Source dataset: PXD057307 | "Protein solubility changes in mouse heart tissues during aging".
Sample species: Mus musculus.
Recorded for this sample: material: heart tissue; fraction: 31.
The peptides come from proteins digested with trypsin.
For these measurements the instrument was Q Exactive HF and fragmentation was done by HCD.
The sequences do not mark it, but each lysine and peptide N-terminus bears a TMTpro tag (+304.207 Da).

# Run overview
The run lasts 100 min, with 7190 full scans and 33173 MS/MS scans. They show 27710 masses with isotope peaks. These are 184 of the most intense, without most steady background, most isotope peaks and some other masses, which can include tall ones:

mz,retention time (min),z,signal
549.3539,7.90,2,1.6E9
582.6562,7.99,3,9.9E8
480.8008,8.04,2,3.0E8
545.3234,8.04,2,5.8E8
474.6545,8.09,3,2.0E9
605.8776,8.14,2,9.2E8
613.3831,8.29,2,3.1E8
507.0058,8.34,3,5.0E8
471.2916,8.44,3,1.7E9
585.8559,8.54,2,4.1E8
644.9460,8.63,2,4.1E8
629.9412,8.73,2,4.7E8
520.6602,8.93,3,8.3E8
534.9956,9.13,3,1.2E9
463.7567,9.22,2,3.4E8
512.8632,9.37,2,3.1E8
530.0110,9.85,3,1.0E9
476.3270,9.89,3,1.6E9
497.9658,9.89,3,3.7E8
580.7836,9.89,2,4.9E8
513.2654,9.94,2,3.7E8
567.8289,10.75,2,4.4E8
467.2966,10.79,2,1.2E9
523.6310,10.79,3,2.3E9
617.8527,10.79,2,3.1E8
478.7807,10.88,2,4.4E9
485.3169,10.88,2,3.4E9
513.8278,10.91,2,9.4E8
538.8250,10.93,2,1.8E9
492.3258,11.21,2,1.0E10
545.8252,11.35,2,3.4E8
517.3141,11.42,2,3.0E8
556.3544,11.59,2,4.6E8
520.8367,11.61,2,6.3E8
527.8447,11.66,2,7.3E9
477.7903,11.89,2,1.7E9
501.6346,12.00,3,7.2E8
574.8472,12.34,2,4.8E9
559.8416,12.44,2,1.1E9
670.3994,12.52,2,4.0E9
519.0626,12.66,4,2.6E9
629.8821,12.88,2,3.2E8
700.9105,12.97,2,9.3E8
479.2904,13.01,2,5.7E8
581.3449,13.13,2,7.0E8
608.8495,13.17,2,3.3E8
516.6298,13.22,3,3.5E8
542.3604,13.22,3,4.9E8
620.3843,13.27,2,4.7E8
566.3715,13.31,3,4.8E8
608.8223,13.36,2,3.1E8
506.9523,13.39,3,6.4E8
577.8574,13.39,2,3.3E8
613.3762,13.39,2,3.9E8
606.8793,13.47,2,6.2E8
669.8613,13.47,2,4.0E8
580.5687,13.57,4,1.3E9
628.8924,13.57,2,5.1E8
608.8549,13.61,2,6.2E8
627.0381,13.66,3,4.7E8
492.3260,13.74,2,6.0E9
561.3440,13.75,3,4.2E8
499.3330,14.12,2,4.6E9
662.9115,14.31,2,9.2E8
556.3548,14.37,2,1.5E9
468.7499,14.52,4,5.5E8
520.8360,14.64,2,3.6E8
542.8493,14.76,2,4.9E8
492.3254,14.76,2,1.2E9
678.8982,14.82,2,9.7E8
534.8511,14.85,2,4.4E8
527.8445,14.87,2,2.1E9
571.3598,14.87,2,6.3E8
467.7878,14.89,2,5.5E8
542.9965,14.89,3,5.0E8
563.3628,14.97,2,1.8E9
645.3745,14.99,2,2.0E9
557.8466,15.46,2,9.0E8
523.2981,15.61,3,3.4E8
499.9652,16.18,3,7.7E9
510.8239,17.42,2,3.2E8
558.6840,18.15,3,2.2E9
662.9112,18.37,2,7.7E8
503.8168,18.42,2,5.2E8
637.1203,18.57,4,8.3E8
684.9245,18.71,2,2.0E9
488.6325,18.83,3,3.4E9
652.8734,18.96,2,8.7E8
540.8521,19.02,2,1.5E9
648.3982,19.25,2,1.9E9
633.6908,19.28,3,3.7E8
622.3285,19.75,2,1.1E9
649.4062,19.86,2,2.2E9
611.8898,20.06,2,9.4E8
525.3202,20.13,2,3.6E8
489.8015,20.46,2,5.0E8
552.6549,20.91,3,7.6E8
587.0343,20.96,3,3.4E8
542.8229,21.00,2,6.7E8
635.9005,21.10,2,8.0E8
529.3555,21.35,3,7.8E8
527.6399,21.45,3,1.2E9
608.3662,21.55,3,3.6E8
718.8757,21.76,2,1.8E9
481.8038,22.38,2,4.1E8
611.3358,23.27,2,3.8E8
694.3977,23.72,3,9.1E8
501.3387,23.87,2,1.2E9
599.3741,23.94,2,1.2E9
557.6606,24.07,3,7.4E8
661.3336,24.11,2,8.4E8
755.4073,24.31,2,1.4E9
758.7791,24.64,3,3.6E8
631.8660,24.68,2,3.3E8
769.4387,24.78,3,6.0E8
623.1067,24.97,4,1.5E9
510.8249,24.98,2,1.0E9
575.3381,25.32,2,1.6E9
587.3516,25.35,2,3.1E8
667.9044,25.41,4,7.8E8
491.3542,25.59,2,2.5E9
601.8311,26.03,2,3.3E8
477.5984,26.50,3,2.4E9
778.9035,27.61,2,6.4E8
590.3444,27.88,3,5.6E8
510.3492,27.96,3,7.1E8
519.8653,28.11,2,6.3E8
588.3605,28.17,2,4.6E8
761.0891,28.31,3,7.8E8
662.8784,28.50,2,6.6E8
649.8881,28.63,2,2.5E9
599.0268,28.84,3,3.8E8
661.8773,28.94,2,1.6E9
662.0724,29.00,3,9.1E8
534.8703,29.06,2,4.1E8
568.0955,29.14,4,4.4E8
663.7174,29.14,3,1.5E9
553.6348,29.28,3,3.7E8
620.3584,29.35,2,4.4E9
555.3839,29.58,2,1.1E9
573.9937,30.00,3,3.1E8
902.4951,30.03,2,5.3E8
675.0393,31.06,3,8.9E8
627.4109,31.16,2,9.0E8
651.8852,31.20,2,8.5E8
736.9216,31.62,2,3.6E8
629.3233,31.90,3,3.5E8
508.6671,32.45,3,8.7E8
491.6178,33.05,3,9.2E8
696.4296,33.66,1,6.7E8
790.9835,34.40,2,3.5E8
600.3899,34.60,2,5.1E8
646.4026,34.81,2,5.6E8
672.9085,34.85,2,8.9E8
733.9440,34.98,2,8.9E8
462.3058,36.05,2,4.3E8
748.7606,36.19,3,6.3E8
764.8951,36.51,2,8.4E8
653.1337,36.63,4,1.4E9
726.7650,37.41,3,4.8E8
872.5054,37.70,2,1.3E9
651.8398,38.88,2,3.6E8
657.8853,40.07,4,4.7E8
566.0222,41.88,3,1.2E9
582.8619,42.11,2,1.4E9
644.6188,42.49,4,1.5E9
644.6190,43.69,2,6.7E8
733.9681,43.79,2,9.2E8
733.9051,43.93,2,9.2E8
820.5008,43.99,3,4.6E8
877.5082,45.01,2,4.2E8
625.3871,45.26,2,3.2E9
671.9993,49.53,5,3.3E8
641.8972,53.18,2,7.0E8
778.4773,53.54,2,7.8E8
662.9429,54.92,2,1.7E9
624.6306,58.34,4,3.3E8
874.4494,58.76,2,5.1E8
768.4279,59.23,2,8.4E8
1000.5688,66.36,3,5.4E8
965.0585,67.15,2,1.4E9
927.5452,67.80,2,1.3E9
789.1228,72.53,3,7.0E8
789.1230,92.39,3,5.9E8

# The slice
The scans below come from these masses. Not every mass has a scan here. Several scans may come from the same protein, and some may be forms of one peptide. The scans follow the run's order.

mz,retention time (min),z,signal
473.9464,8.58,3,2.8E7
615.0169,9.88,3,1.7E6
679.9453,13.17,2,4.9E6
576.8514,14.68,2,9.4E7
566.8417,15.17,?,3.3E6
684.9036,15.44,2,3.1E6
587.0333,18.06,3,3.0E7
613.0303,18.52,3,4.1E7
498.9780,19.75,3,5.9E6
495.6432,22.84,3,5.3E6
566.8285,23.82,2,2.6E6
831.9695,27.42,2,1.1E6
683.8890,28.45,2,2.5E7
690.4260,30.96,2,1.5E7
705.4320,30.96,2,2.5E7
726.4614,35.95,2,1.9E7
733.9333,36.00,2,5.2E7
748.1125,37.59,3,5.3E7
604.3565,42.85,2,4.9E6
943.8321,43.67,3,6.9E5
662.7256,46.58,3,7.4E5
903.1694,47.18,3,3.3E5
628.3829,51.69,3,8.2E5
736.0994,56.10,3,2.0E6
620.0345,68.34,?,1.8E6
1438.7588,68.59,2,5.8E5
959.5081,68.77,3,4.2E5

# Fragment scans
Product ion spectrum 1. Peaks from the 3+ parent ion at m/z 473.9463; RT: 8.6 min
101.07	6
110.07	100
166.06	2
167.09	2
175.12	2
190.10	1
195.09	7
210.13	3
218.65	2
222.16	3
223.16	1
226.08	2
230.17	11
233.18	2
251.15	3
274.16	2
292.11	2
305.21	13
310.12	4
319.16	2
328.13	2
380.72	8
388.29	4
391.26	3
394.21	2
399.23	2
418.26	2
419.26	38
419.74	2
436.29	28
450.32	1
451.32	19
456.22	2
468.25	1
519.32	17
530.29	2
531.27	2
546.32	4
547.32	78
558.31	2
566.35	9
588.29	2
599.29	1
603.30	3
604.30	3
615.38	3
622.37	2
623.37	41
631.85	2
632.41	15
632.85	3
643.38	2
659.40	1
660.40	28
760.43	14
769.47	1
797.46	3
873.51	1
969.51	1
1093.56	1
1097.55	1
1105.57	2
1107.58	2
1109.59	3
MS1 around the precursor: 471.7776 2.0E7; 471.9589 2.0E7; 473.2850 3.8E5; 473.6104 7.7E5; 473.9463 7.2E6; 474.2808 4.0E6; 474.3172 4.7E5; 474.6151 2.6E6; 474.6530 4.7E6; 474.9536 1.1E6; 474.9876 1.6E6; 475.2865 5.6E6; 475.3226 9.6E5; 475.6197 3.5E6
Assignment: NQLHGDK
Certainty: 99%
Source protein: Guanine nucleotide-binding protein subunit alpha-13 (Gna13, P27601)
Assignments: 101.07 imm. Q, 110.07 imm. H, 167.09 internal HG-CO, 195.09 internal HG, 223.16 internal LH-CO, 251.15 internal LH, 305.21 intact tag, 310.12 internal HGD, 380.72 y4++, 391.26 a1, 399.23 b4++, 419.26 b1, 451.32 y1, 519.32 a2, 530.29 b2-NH3, 547.32 b2, 566.35 y2, 623.37 y3, 632.41 a3, 643.38 b3-NH3, 660.40 b3, 760.43 y4, 769.47 a4, 797.46 b4, 873.51 y5, 969.51 b6

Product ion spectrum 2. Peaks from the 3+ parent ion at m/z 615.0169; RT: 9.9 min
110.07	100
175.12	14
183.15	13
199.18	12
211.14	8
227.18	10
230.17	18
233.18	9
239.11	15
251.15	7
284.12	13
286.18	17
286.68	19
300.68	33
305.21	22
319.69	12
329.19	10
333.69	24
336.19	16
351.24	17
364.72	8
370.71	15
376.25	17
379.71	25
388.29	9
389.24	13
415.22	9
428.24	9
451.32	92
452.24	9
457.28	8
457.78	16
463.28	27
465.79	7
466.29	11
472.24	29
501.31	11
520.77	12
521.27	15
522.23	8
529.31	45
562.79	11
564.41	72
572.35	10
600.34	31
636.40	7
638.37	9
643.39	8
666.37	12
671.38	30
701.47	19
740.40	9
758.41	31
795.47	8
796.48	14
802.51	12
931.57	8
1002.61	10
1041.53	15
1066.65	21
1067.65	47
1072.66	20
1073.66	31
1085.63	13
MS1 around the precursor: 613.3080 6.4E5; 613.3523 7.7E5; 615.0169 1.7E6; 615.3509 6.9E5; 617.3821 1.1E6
Assignment: ASHASPADTHLK
Certainty: 99%
Source protein: Homer protein homolog 2 (Homer2, Q9QWW1)
Assignments: 110.07 imm. H, 239.11 internal TH, 251.15 internal HL, 284.12 internal PAD, 300.68 b3++, 305.21 intact tag, 336.19 b4++, 351.24 y3++, 370.71 b5-H2O++, 376.25 b1, 379.71 b5++, 428.24 b6++, 451.32 y1, 463.28 b2, 521.27 b8++, 522.23 internal PADTH, 562.79 b9-H2O++, 564.41 y2, 572.35 a3, 600.34 b3, 643.39 a4, 671.38 b4, 701.47 y3, 740.40 b5-H2O, 758.41 b5, 802.51 y4, 1041.53 b8, 1085.63 y7

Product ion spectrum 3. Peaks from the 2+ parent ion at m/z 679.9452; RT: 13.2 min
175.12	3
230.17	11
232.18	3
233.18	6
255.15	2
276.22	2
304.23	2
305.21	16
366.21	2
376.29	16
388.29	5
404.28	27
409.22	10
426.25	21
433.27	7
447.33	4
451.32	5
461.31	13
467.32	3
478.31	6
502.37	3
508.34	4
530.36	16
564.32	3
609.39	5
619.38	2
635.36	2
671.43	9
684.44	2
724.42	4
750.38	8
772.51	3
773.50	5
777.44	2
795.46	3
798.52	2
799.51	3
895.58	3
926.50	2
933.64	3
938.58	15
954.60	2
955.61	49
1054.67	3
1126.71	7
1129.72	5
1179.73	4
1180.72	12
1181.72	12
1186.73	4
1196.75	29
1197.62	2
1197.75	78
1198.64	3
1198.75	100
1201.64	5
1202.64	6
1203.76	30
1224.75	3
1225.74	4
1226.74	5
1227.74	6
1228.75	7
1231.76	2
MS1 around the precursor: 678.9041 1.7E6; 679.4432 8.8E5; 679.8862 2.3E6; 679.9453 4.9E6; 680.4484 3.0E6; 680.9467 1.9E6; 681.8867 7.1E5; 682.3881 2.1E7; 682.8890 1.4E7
Assignment: VPKPGPR
Certainty: 45%
Source protein: NADH dehydrogenase [ubiquinone] flavoprotein 2, mitochondrial (Ndufv2, Q9D6J6), if the peptide is right
Assignments: 175.12 y1, 255.15 y2-NH3, 305.21 intact tag, 376.29 a1, 404.28 b1, 409.22 y4-NH3, 426.25 y4, 478.31 y6++, 671.43 parent-NH3++, 684.44 internal PKPG, 933.64 b3, 938.58 y6-NH3, 955.61 y6

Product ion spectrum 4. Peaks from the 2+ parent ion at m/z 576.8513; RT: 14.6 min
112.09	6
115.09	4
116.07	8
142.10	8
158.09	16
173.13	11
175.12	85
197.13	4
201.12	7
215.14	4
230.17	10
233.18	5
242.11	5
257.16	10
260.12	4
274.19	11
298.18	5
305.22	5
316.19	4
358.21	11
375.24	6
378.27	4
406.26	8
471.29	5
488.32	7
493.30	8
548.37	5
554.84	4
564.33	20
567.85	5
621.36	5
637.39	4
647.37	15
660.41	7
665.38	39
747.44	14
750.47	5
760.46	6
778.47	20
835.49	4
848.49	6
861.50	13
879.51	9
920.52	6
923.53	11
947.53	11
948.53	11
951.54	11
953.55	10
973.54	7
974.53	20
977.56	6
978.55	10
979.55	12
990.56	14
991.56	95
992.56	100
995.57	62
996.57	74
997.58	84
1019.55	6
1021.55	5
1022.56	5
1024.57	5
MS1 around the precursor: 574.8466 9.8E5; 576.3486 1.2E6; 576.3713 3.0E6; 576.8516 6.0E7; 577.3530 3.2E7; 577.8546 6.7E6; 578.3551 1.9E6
Assignment: TSATLTVR
Certainty: 99%
Source protein: Obscurin (Obscn, A2AAJ9)
Assignments: 112.09 imm. R-NH3, 158.09 y1-NH3, 175.12 y1, 242.11 internal SAT-H2O, 257.16 y2-NH3, 260.12 internal SAT, 274.19 y2, 298.18 internal TLT-H2O, 305.22 intact tag, 316.19 internal TLT, 358.21 y3-NH3, 375.24 y3, 378.27 a1, 406.26 b1, 471.29 y4-NH3, 488.32 y4, 493.30 b2, 564.33 b3, 567.85 parent-H2O++, 637.39 a4, 647.37 b4-H2O, 660.41 y6, 665.38 b4, 747.44 y7, 750.47 a5, 760.46 b5-H2O, 778.47 b5, 861.50 b6-H2O, 879.51 b6

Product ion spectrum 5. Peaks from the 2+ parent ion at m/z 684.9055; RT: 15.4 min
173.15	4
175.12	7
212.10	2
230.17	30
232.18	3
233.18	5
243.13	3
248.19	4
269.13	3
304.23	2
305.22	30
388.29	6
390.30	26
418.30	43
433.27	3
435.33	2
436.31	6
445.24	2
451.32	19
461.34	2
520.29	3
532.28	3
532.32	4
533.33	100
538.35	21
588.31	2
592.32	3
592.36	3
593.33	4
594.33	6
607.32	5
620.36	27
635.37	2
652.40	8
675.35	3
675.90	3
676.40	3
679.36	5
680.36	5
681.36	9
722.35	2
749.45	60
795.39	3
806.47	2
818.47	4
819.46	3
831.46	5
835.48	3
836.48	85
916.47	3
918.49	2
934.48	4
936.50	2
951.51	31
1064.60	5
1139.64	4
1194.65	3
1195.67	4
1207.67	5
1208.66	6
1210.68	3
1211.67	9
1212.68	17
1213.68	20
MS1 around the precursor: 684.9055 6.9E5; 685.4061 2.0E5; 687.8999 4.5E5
Assignment: LDSPNSK
Certainty: 75%
Assignments: 212.10 internal PN, 305.22 intact tag, 390.30 a1, 418.30 b1, 451.32 y1, 533.33 b2, 538.35 y2, 592.36 a3, 620.36 b3, 635.37 y3-NH3, 652.40 y3, 675.90 parent-H2O++, 676.40 parent-NH3++, 749.45 y4, 818.47 y5-H2O, 819.46 y5-NH3, 831.46 b5, 836.48 y5, 918.49 b6, 934.48 y6-NH3, 951.51 y6

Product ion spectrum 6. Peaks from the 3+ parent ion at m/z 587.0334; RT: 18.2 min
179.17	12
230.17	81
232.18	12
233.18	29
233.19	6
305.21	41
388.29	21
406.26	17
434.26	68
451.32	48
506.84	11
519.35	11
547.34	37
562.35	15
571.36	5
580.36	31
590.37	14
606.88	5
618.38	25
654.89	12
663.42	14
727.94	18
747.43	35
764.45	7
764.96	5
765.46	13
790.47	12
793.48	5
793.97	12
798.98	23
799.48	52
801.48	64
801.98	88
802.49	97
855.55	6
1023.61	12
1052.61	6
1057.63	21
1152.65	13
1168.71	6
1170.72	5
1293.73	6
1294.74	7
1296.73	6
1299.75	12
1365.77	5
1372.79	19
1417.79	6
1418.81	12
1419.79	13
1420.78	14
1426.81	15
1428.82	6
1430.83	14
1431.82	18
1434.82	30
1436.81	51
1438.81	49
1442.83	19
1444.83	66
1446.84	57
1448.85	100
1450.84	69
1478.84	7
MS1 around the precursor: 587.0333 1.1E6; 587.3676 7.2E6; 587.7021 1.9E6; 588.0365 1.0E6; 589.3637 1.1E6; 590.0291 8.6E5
Assignment: ELAEKEK
Certainty: 75%
Next best: EIAEKEK, 20%
Source protein: Moesin (Msn, P26041) (or a close relative)
Assignments for the leading candidate: 305.21 intact tag, 406.26 a1, 434.26 b1, 451.32 y1, 506.84 y3++, 519.35 a2, 547.34 b2, 562.35 y2-H2O, 571.36 y4++, 580.36 y2, 590.37 b5++, 606.88 y5++, 618.38 b3, 654.89 b6++, 663.42 y6++, 747.43 b4

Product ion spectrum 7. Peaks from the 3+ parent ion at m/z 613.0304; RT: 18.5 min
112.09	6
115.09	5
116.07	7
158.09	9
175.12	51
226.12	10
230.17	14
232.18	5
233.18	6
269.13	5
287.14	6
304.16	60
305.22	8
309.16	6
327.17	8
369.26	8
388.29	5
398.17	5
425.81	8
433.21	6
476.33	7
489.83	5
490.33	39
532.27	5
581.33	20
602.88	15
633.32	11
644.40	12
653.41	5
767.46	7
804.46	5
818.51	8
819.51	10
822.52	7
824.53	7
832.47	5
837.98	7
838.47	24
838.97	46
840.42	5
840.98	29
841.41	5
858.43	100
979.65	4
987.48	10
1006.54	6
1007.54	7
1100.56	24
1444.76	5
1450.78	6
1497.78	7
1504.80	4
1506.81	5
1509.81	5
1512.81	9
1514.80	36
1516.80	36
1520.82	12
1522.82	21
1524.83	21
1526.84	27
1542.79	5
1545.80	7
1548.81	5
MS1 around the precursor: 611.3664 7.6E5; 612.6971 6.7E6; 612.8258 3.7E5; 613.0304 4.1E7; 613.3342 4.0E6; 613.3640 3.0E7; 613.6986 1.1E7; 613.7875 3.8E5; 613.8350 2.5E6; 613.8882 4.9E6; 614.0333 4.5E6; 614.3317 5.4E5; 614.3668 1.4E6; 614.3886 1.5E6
Assignment: KLEPQTVEER
Certainty: 99%
Source protein: Obscurin (Obscn, A2AAJ9)
Assignments: 112.09 imm. R-NH3, 158.09 y1-NH3, 175.12 y1, 226.12 internal PQ, 287.14 y2-NH3, 304.16 y2, 305.22 intact tag, 309.16 internal PQT-H2O, 327.17 internal PQT, 369.26 b1++, 425.81 b2++, 433.21 y3, 490.33 b3++, 532.27 y4, 602.88 b5++, 633.32 y5, 644.40 b6-H2O++, 653.41 b6++, 767.46 b8++, 840.42 y7-H2O, 841.41 y7-NH3, 858.43 y7, 979.65 b3, 987.48 y8, 1100.56 y9

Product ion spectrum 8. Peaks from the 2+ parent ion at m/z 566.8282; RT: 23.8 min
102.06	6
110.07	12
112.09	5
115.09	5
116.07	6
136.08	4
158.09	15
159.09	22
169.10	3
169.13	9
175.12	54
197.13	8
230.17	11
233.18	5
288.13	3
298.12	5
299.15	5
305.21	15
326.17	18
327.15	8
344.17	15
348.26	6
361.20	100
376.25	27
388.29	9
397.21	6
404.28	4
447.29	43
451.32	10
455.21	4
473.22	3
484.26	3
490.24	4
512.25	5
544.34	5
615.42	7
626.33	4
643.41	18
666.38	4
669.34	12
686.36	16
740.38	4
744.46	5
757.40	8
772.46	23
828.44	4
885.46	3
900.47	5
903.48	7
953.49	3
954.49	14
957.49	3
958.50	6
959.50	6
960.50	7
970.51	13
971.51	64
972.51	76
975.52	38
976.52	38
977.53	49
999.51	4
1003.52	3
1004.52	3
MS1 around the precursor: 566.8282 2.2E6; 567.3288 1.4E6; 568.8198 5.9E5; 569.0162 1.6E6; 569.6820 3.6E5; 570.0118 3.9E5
Assignment: AAPVEWR
Certainty: 99%
Source protein: Obscurin (Obscn, A2AAJ9)
Assignments: 102.06 imm. E, 112.09 imm. R-NH3, 158.09 y1-NH3, 159.09 imm. W, 169.10 internal AP, 169.13 internal PV-CO, 175.12 y1, 197.13 internal PV, 305.21 intact tag, 326.17 internal PVE, 344.17 y2-NH3, 348.26 a1, 361.20 y2, 376.25 b1, 397.21 internal APVE, 447.29 b2, 473.22 y3-NH3, 490.24 y3, 512.25 internal PVEW, 544.34 b3, 615.42 a4, 643.41 b4, 669.34 y5-NH3, 686.36 y5, 740.38 y6-NH3, 744.46 a5, 757.40 y6, 772.46 b5

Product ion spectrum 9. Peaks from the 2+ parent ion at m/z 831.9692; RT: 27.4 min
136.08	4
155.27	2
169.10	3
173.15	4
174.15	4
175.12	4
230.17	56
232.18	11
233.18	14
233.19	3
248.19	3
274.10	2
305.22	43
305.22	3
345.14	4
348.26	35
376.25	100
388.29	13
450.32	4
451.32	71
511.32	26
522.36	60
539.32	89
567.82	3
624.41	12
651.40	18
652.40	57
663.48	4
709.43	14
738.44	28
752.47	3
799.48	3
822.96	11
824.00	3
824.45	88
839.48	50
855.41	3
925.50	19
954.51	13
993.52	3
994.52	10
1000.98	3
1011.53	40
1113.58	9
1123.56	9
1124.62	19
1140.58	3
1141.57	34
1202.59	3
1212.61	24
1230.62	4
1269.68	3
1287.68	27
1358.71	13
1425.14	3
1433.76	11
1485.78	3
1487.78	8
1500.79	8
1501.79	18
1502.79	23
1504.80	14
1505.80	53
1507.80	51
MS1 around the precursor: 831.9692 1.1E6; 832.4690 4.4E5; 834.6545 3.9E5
Assignment: AYLGDTSEAK
Certainty: 99%
Source protein: GRB10-interacting GYF protein 2 (Gigyf2, Q6Y7W8)
Assignments: 136.08 imm. Y, 274.10 internal GDT, 305.22 intact tag, 348.26 a1, 376.25 b1, 451.32 y1, 511.32 a2, 522.36 y2, 539.32 b2, 624.41 a3, 651.40 y3, 652.40 b3, 709.43 b4, 738.44 y4, 822.96 parent-H2O++, 824.45 b5, 839.48 y5, 925.50 b6, 954.51 y6, 993.52 y7-H2O, 994.52 b7-H2O, 1011.53 y7, 1113.58 a8, 1123.56 b8-H2O, 1124.62 y8, 1141.57 b8, 1212.61 b9, 1269.68 y9-H2O, 1287.68 y9

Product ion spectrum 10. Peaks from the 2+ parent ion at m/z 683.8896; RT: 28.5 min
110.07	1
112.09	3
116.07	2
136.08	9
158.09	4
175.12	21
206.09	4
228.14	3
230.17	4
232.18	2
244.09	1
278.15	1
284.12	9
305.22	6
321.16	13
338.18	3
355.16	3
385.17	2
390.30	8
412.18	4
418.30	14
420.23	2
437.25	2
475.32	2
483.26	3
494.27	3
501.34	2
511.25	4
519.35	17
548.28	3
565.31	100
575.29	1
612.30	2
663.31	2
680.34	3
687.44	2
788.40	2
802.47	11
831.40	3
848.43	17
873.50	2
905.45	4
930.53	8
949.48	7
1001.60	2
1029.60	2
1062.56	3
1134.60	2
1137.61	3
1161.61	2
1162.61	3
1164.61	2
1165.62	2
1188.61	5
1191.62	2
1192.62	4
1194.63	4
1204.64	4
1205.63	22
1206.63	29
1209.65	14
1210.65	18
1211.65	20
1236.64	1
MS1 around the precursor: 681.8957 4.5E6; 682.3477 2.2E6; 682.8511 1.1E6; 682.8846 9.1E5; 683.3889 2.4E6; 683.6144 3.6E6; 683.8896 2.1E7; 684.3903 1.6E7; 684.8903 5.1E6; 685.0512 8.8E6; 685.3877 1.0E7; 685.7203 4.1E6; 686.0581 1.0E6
Assignment: LTPADAGVYR
Certainty: 99%
Source protein: Obscurin (Obscn, A2AAJ9)
Assignments: 112.09 imm. R-NH3, 136.08 imm. Y, 158.09 y1-NH3, 175.12 y1, 228.14 internal AGV, 244.09 internal DAG, 284.12 internal PAD, 305.22 intact tag, 321.16 y2-NH3, 338.18 y2, 355.16 internal PADA, 385.17 internal TPAD, 390.30 a1, 412.18 internal PADAG, 418.30 b1, 420.23 y3-NH3, 437.25 y3, 494.27 y4, 501.34 b2-H2O, 511.25 internal PADAGV, 519.35 b2, 548.28 y5-NH3, 565.31 y5, 663.31 y6-NH3, 680.34 y6, 687.44 b4, 802.47 b5, 831.40 y8-NH3, 848.43 y8, 873.50 b6, 930.53 b7, 949.48 y9, 1001.60 a8, 1029.60 b8

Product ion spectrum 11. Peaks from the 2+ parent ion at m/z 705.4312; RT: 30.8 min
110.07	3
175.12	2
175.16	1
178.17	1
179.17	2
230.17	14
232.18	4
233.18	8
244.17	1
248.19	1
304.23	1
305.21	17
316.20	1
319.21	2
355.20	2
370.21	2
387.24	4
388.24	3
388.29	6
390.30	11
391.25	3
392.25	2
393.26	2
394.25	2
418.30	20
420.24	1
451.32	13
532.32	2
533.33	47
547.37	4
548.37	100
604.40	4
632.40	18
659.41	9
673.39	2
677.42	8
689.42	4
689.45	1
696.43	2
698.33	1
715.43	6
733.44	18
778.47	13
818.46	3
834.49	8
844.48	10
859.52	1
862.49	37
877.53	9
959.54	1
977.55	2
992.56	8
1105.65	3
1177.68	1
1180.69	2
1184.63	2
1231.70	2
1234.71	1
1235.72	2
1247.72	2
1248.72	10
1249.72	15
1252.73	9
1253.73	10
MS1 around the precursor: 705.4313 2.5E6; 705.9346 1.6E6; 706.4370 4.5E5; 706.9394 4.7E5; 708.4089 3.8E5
Assignment: LDVTEPK
Certainty: 99%
Source protein: Obscurin (Obscn, A2AAJ9)
Assignments: 305.21 intact tag, 390.30 a1, 418.30 b1, 451.32 y1, 533.33 b2, 548.37 y2, 604.40 a3, 632.40 b3, 659.41 y3-H2O, 677.42 y3, 696.43 parent-H2O++, 715.43 b4-H2O, 733.44 b4, 778.47 y4, 834.49 a5, 844.48 b5-H2O, 859.52 y5-H2O, 862.49 b5, 877.53 y5, 959.54 b6, 992.56 y6

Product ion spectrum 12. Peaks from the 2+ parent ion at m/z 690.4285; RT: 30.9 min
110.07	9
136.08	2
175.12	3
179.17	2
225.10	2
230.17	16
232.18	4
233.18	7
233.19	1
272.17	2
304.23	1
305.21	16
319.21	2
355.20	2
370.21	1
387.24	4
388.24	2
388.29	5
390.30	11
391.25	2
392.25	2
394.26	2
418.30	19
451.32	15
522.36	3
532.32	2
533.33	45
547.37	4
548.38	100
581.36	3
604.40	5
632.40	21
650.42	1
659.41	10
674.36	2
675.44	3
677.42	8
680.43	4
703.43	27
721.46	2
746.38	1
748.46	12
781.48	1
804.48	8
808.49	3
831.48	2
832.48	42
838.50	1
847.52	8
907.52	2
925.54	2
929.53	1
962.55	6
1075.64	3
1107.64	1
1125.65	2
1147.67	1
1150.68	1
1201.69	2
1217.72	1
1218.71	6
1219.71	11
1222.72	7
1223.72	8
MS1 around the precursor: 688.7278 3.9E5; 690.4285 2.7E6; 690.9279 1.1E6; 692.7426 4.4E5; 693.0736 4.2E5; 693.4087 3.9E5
Assignment: LDVAEPK
Certainty: 99%
Source protein: Obscurin (Obscn, A2AAJ9)
Assignments: 305.21 intact tag, 390.30 a1, 418.30 b1, 451.32 y1, 533.33 b2, 548.38 y2, 604.40 a3, 632.40 b3, 659.41 y3-H2O, 675.44 a4, 677.42 y3, 703.43 b4, 748.46 y4, 804.48 a5, 832.48 b5, 847.52 y5, 929.53 b6, 962.55 y6

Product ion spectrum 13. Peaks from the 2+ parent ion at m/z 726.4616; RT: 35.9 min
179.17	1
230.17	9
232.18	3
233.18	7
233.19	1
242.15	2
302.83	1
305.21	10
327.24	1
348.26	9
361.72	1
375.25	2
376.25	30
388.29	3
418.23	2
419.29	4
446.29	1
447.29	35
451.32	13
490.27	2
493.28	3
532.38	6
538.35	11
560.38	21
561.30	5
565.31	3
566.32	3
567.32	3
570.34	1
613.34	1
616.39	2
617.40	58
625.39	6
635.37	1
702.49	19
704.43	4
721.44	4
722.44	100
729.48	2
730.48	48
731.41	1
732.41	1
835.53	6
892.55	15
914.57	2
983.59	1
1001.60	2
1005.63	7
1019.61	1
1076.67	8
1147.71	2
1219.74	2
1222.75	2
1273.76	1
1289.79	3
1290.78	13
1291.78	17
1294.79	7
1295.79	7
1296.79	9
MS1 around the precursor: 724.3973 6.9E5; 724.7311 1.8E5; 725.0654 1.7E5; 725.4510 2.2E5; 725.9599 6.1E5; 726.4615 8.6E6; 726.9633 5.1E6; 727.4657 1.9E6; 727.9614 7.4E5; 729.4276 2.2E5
Assignment: AALGLPSSK
Certainty: 99%
Source protein: Obscurin (Obscn, A2AAJ9)
Assignments: 242.15 internal ALG, 305.21 intact tag, 348.26 a1, 361.72 y4++, 376.25 b1, 419.29 a2, 447.29 b2, 451.32 y1, 532.38 a3, 538.35 y2, 560.38 b3, 617.40 b4, 625.39 y3, 702.49 a5, 704.43 y4-H2O, 722.44 y4, 730.48 b5, 835.53 y5, 892.55 y6, 914.57 b7, 983.59 b8-H2O, 1001.60 b8, 1005.63 y7, 1076.67 y8

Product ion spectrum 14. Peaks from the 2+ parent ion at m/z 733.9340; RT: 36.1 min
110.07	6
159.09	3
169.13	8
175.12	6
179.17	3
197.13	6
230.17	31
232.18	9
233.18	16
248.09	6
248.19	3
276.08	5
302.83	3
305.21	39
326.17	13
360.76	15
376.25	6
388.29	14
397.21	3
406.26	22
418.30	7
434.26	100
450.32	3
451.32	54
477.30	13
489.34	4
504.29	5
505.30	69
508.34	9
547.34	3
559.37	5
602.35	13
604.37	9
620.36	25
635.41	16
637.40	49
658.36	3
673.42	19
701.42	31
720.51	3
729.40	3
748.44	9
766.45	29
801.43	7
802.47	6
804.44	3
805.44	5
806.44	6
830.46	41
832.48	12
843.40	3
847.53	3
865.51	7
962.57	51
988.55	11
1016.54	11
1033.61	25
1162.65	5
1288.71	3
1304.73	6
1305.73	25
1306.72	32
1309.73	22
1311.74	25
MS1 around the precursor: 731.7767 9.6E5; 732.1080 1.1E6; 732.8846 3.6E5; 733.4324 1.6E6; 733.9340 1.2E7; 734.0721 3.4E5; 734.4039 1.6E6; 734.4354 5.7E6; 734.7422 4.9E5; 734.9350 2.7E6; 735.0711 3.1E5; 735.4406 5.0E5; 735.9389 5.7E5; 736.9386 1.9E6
Assignment: EAPVEWK
Certainty: 99%
Source protein: Obscurin (Obscn, A2AAJ9)
Assignments: 159.09 imm. W, 169.13 internal PV-CO, 197.13 internal PV, 305.21 intact tag, 326.17 internal PVE, 397.21 internal APVE, 406.26 a1, 434.26 b1, 451.32 y1, 477.30 a2, 505.30 b2, 602.35 b3, 637.40 y2, 673.42 a4, 701.42 b4, 748.44 y3-H2O, 766.45 y3, 802.47 a5, 830.46 b5, 865.51 y4, 962.57 y5, 988.55 a6, 1016.54 b6, 1033.61 y6

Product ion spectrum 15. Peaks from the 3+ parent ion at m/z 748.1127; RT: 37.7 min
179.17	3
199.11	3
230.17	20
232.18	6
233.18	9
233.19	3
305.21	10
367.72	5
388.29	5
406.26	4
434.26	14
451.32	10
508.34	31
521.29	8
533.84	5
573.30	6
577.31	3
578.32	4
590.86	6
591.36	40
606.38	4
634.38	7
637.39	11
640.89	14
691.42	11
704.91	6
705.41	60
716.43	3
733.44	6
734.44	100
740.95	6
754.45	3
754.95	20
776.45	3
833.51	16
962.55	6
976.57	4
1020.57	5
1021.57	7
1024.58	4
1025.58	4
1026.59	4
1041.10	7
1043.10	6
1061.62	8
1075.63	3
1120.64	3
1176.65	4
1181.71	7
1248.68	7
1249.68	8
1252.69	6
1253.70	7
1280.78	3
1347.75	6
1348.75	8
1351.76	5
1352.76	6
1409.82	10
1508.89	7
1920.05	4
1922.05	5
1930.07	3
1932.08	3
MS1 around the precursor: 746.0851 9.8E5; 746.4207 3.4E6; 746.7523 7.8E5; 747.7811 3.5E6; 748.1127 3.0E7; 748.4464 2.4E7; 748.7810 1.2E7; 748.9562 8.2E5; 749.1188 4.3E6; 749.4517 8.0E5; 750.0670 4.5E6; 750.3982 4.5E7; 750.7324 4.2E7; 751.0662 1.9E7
Assignment: ESLKDVEVPEGK
Certainty: 99%
Source protein: Obscurin (Obscn, A2AAJ9)
Assignments: 305.21 intact tag, 367.72 y4++, 406.26 a1, 434.26 b1, 451.32 y1, 508.34 y2, 521.29 b2, 533.84 b4++, 591.36 b5++, 606.38 a3, 634.38 b3, 637.39 y3, 640.89 b6++, 705.41 b7++, 716.43 y4-H2O, 734.44 y4, 754.95 b8++, 776.45 internal KDVE, 833.51 y5, 962.55 y6, 1061.62 y7, 1176.65 y8, 1181.71 b5, 1280.78 b6, 1409.82 b7, 1508.89 b8

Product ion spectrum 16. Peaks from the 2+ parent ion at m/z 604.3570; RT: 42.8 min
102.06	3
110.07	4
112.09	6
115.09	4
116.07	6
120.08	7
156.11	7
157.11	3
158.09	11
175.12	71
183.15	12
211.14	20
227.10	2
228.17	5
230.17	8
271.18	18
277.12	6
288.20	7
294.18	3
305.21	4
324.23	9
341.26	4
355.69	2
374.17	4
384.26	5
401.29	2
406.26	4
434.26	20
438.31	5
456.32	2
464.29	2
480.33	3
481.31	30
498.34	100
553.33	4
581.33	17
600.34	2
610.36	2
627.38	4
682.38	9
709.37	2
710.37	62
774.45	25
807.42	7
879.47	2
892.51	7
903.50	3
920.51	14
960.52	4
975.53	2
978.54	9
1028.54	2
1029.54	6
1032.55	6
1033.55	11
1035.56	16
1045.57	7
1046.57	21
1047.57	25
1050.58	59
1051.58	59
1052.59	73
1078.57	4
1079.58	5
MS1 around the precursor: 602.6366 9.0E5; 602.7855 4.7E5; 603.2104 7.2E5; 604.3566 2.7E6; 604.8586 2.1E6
Assignment: EFEPLLR
Certainty: 99%
Source protein: UDP-N-acetylhexosamine pyrophosphorylase-like protein 1 (Uap1l1, Q3TW96) (or a close relative)
Assignments: 102.06 imm. E, 112.09 imm. R-NH3, 120.08 imm. F, 157.11 y1-H2O, 158.09 y1-NH3, 175.12 y1, 183.15 internal PL-CO, 211.14 internal PL, 227.10 internal EP, 271.18 y2-NH3, 277.12 internal FE, 288.20 y2, 305.21 intact tag, 324.23 internal PLL, 374.17 internal FEP, 384.26 y3-NH3, 401.29 y3, 406.26 a1, 434.26 b1, 480.33 y4-H2O, 481.31 y4-NH3, 498.34 y4, 553.33 a2, 581.33 b2, 610.36 y5-NH3, 627.38 y5, 682.38 a3, 710.37 b3, 774.45 y6, 807.42 b4, 892.51 a5, 920.51 b5

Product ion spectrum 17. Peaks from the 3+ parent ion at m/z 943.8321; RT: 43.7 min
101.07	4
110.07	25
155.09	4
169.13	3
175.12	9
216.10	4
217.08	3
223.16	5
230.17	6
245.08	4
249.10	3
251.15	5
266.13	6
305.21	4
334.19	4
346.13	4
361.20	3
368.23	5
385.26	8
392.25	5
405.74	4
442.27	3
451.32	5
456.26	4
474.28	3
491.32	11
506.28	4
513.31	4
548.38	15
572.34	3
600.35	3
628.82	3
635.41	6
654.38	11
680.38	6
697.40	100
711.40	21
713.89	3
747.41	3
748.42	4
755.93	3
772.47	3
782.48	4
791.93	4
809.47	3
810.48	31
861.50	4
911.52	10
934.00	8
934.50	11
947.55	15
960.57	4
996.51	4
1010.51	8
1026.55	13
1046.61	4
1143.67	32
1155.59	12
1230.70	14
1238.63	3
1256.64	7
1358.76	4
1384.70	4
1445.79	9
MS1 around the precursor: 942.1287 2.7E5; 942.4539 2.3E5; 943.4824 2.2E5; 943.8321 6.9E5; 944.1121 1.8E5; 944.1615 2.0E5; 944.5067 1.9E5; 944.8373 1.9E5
Assignment: SVYGVTDETQSQSPVHIPSQPIR
Certainty: 99%
Source protein: Regulator of G-protein signaling 6 (Rgs6, Q9Z2H2)
Assignments: 101.07 imm. Q, 110.07 imm. H, 175.12 y1, 216.10 internal QS, 217.08 internal TD, 223.16 internal HI-CO, 245.08 internal DE, 251.15 internal HI, 305.21 intact tag, 334.19 internal PVH, 346.13 internal TDE, 368.23 y3-NH3, 385.26 y3, 392.25 b1, 474.28 y8++, 491.32 b2, 513.31 y4, 572.34 y10++, 600.35 y5, 654.38 b3, 680.38 y6-NH3, 697.40 y6, 711.40 b4, 782.48 a5, 810.48 b5, 911.52 b6, 947.55 y8, 1010.51 b16++, 1026.55 b7, 1046.61 y9, 1143.67 y10, 1155.59 b8, 1230.70 y11, 1238.63 b9-H2O, 1256.64 b9, 1358.76 y12, 1384.70 b10, 1445.79 y13

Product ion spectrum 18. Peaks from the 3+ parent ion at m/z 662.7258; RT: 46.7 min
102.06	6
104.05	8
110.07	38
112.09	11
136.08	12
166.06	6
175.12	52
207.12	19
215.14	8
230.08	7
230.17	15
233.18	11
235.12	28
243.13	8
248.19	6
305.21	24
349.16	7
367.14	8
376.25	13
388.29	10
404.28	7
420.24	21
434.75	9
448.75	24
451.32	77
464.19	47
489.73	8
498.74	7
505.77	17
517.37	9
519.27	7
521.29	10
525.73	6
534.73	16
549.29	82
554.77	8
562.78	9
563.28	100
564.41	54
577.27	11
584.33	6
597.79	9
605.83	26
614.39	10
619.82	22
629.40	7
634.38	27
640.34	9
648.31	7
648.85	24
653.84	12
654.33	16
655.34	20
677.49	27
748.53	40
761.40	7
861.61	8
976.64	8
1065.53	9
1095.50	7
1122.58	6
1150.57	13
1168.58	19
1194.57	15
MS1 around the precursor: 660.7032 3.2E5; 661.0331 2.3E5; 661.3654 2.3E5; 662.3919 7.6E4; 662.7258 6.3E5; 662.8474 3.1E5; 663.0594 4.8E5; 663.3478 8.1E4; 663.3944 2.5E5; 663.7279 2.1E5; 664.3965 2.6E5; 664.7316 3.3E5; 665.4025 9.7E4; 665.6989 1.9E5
Assignment: DEIPHNDIALLK
Certainty: 99%
Source protein: Factor VII-activating protease (Habp2, Q8K0D2)
Assignments: 102.06 imm. E, 110.07 imm. H, 207.12 internal PH-CO, 215.14 internal EI-CO, 230.08 internal ND, 235.12 internal PH, 243.13 internal EI, 305.21 intact tag, 349.16 internal PHN, 367.14 internal HND, 420.24 b1, 448.75 b5++, 451.32 y1, 464.19 internal PHND, 505.77 b6++, 521.29 a2, 549.29 b2, 554.77 b7-NH3++, 563.28 b7++, 564.41 y2, 577.27 internal PHNDI, 619.82 b8++, 634.38 a3, 648.31 internal PHNDIA, 655.34 b9++, 677.49 y3, 748.53 y4, 861.61 y5, 976.64 y6

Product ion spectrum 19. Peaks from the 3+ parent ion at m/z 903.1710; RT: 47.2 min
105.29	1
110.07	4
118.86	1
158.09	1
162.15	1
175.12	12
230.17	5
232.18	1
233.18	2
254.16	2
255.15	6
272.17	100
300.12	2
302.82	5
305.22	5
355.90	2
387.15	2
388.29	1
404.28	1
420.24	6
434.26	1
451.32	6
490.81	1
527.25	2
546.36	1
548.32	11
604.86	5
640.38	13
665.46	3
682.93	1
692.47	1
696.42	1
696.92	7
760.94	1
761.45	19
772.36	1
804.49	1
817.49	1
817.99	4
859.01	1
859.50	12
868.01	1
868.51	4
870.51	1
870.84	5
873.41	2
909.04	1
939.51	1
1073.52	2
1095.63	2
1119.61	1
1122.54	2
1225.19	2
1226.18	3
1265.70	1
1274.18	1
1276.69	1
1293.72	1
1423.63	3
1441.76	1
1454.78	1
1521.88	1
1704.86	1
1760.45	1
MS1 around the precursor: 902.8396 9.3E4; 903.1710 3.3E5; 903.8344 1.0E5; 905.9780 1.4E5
Assignment: DQKDIALEITVTNSPSDPR
Certainty: 99%
Source protein: Integrin alpha-6 (Itga6, Q61739)
Assignments: 158.09 y1-NH3, 175.12 y1, 254.16 y2-H2O, 255.15 y2-NH3, 272.17 y2, 300.12 internal PSD, 305.22 intact tag, 387.15 internal SPSD, 420.24 b1, 490.81 b3++, 548.32 b4++, 604.86 b5++, 640.38 b6++, 696.92 b7++, 761.45 b8++, 772.36 y7, 817.99 b9++, 859.50 b10-H2O++, 868.51 b10++, 873.41 y8, 909.04 b11-H2O++, 1073.52 y10, 1095.63 b4, 1521.88 b8

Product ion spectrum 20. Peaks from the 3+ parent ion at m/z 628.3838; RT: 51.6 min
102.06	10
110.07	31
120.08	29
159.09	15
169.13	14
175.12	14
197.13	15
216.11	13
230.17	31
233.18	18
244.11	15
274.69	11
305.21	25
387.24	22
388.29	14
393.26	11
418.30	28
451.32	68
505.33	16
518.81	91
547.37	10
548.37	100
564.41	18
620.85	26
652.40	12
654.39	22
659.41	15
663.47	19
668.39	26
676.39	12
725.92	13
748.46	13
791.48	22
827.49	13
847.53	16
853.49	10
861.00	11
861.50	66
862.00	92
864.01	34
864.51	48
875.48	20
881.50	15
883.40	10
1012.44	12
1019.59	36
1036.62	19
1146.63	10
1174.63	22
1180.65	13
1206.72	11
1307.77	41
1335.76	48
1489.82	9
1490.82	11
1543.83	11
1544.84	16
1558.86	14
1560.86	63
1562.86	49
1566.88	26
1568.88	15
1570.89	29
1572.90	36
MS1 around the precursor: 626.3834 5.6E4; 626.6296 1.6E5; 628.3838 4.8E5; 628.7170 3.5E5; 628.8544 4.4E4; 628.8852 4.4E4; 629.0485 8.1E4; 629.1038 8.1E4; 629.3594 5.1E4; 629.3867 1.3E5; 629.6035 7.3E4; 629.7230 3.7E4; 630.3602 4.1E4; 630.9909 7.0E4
Relative to scan 12, this peptide measures about 503.29 Da heavier. Shared peaks include scan 12's b1, y1, y2, y4 and y5. Shifted by that mass: scan 12's b2 to 1036.62 (b6 here), b4 to 1206.72 (b8 here), b5 to 1335.76 (b9 here).
Assignment: LSFRLDVAEPK
Certainty: 99%
Source protein: Obscurin (Obscn, A2AAJ9)
Assignments: 102.06 imm. E, 120.08 imm. F, 274.69 y2++, 305.21 intact tag, 418.30 b1, 451.32 y1, 505.33 b2, 518.81 b6++, 548.37 y2, 652.40 b3, 659.41 y3-H2O, 668.39 b9++, 748.46 y4, 791.48 b4-NH3, 847.53 y5, 1019.59 b6-NH3, 1036.62 b6, 1206.72 b8, 1307.77 a9, 1335.76 b9

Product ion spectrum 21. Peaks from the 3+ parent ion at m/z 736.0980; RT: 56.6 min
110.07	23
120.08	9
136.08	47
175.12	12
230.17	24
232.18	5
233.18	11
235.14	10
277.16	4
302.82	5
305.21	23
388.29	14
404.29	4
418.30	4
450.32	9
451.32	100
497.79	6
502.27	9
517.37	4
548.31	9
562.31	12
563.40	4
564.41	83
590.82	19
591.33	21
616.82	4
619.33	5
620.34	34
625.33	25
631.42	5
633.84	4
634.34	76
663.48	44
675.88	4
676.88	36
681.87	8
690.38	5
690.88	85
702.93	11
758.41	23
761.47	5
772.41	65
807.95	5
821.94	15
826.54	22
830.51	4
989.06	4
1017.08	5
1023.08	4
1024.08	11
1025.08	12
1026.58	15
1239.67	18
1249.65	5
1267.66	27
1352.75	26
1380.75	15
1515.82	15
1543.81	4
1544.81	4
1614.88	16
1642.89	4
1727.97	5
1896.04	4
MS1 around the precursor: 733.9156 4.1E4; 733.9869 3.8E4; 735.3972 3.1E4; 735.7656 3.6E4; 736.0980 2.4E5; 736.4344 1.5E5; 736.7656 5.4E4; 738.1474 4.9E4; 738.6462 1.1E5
Assignment: RLGFSEEGSLYVLK
Certainty: 99%
Source protein: Calsequestrin-2 (Casq2, O09161)
Assignments: 120.08 imm. F, 136.08 imm. Y, 277.16 internal LY, 305.21 intact tag, 451.32 y1, 497.79 b6++, 562.31 b7++, 564.41 y2, 590.82 b8++, 591.33 b8++ 13C, 625.33 b9-H2O++, 634.34 b9++, 663.48 y3, 681.87 b10-H2O++, 690.88 b10++, 761.47 b4-NH3, 772.41 b11++, 807.95 y12-H2O++, 821.94 b12++, 826.54 y4, 1239.67 a9, 1249.65 b9-H2O, 1267.66 b9, 1352.75 a10, 1380.75 b10, 1515.82 a11, 1543.81 b11, 1544.81 b11 13C, 1614.88 y12-H2O, 1642.89 b12, 1727.97 y13-H2O

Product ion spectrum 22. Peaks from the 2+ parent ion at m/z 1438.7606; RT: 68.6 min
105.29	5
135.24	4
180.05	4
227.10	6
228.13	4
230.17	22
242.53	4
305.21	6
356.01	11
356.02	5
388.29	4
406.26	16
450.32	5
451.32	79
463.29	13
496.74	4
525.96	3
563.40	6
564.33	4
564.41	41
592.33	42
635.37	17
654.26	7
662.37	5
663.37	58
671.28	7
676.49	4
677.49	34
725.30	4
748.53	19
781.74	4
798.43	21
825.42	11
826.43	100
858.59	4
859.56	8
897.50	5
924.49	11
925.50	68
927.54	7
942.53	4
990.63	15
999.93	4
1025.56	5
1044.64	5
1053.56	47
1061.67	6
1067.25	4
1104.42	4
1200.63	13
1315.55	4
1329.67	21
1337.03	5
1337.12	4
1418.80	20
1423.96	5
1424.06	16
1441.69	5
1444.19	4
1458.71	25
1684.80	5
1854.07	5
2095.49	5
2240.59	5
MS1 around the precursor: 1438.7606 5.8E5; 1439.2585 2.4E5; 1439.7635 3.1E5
Assignment: TGEAYVQFEEPEMANQALLK
Certainty: 99%
Source protein: G-rich sequence factor 1 (Grsf1, Q8C5Q4)
Assignments: 227.10 internal EP, 228.13 internal VQ, 305.21 intact tag, 406.26 b1, 451.32 y1, 463.29 b2, 564.33 a3, 564.41 y2, 592.33 b3, 635.37 a4, 663.37 b4, 671.28 internal PEMANQ, 677.49 y3, 748.53 y4, 798.43 a5, 826.43 b5, 859.56 y5-NH3, 897.50 a6, 925.50 b6, 990.63 y6, 1025.56 a7, 1044.64 y7-NH3, 1053.56 b7, 1061.67 y7, 1200.63 b8, 1329.67 b9, 1418.80 y10, 1441.69 b10-NH3, 1458.71 b10, 1684.80 b12

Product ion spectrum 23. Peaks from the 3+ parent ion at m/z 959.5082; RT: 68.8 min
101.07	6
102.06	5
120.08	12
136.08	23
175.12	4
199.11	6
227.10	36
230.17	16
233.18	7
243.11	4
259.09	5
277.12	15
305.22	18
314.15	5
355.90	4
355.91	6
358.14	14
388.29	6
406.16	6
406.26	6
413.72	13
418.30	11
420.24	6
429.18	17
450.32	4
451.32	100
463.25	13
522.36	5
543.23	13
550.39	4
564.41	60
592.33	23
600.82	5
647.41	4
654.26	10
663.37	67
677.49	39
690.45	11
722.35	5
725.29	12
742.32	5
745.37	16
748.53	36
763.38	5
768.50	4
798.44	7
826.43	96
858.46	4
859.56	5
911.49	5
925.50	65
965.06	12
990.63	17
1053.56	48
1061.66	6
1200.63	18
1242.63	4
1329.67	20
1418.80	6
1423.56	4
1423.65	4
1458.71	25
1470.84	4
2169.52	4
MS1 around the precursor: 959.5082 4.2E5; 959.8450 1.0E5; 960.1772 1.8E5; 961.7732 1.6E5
The same neutral mass as scan 22, at another charge and at about the same time. Recurring here: scan 22's b10, y1, y2, y3, y4, y6, y7 and y10.
Assignment: TGEAYVQFEEPEMANQALLK
Certainty: 99%
Source protein: G-rich sequence factor 1 (Grsf1, Q8C5Q4)
Assignments: 101.07 imm. Q, 102.06 imm. E, 120.08 imm. F, 136.08 imm. Y, 199.11 internal EP-CO, 227.10 internal EP, 243.11 internal NQ, 259.09 internal EE, 277.12 internal FE, 305.22 intact tag, 314.15 internal ANQ, 358.14 internal PEM, 406.16 internal FEE, 406.26 b1, 429.18 internal PEMA, 451.32 y1, 543.23 internal PEMAN, 564.41 y2, 592.33 b3, 663.37 b4, 677.49 y3, 748.53 y4, 798.44 a5, 826.43 b5, 859.56 y5-NH3, 925.50 b6, 990.63 y6, 1053.56 b7, 1061.66 y7, 1200.63 b8, 1329.67 b9, 1418.80 y10, 1458.71 b10

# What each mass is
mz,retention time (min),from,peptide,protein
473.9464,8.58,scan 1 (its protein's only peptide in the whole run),NQLHGDK,Gna13 (rests on one peptide)
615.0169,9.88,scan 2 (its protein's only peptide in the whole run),ASHASPADTHLK,Homer2 (rests on one peptide)
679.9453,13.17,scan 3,VPKPGPR (only a guess),"Ndufv2, if the peptide is right"
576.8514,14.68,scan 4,TSATLTVR,Obscn
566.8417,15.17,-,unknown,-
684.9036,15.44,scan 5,LDSPNSK (uncertain),-
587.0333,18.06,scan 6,ELAEKEK (I or L uncertain),Msn (or a close relative)
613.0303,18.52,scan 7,KLEPQTVEER,Obscn
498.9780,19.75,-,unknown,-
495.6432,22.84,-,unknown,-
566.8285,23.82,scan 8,AAPVEWR,Obscn
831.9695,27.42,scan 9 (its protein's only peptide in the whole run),AYLGDTSEAK,Gigyf2 (rests on one peptide)
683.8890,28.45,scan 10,LTPADAGVYR,Obscn
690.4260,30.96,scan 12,LDVAEPK,Obscn
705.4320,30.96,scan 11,LDVTEPK,Obscn
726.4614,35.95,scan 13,AALGLPSSK,Obscn
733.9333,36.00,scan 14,EAPVEWK,Obscn
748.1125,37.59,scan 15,ESLKDVEVPEGK,Obscn
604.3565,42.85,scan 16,EFEPLLR,Uap1l1 (or a close relative)
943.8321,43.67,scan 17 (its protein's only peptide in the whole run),SVYGVTDETQSQSPVHIPSQPIR,Rgs6 (rests on one peptide)
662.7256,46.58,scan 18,DEIPHNDIALLK,Habp2
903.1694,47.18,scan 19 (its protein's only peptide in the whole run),DQKDIALEITVTNSPSDPR,Itga6 (rests on one peptide)
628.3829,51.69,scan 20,LSFRLDVAEPK,Obscn
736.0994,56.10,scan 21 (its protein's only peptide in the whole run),RLGFSEEGSLYVLK,Casq2 (rests on one peptide)
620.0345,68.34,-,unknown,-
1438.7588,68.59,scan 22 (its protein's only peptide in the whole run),TGEAYVQFEEPEMANQALLK,Grsf1 (rests on one peptide)
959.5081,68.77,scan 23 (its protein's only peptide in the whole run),TGEAYVQFEEPEMANQALLK,Grsf1 (rests on one peptide)

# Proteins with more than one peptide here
- Scans 4, 7, 8, 10, 11, 12, 13, 14, 15 and 20: 10 peptides of Obscurin (Obscn, A2AAJ9). These scans cover residues 697-705, 942-952, 1130-1136, 2426-2435, 2962-2971, 3621-3632, 3644-3650, 3732-3738 and 3871-3878 of its 8886 residues.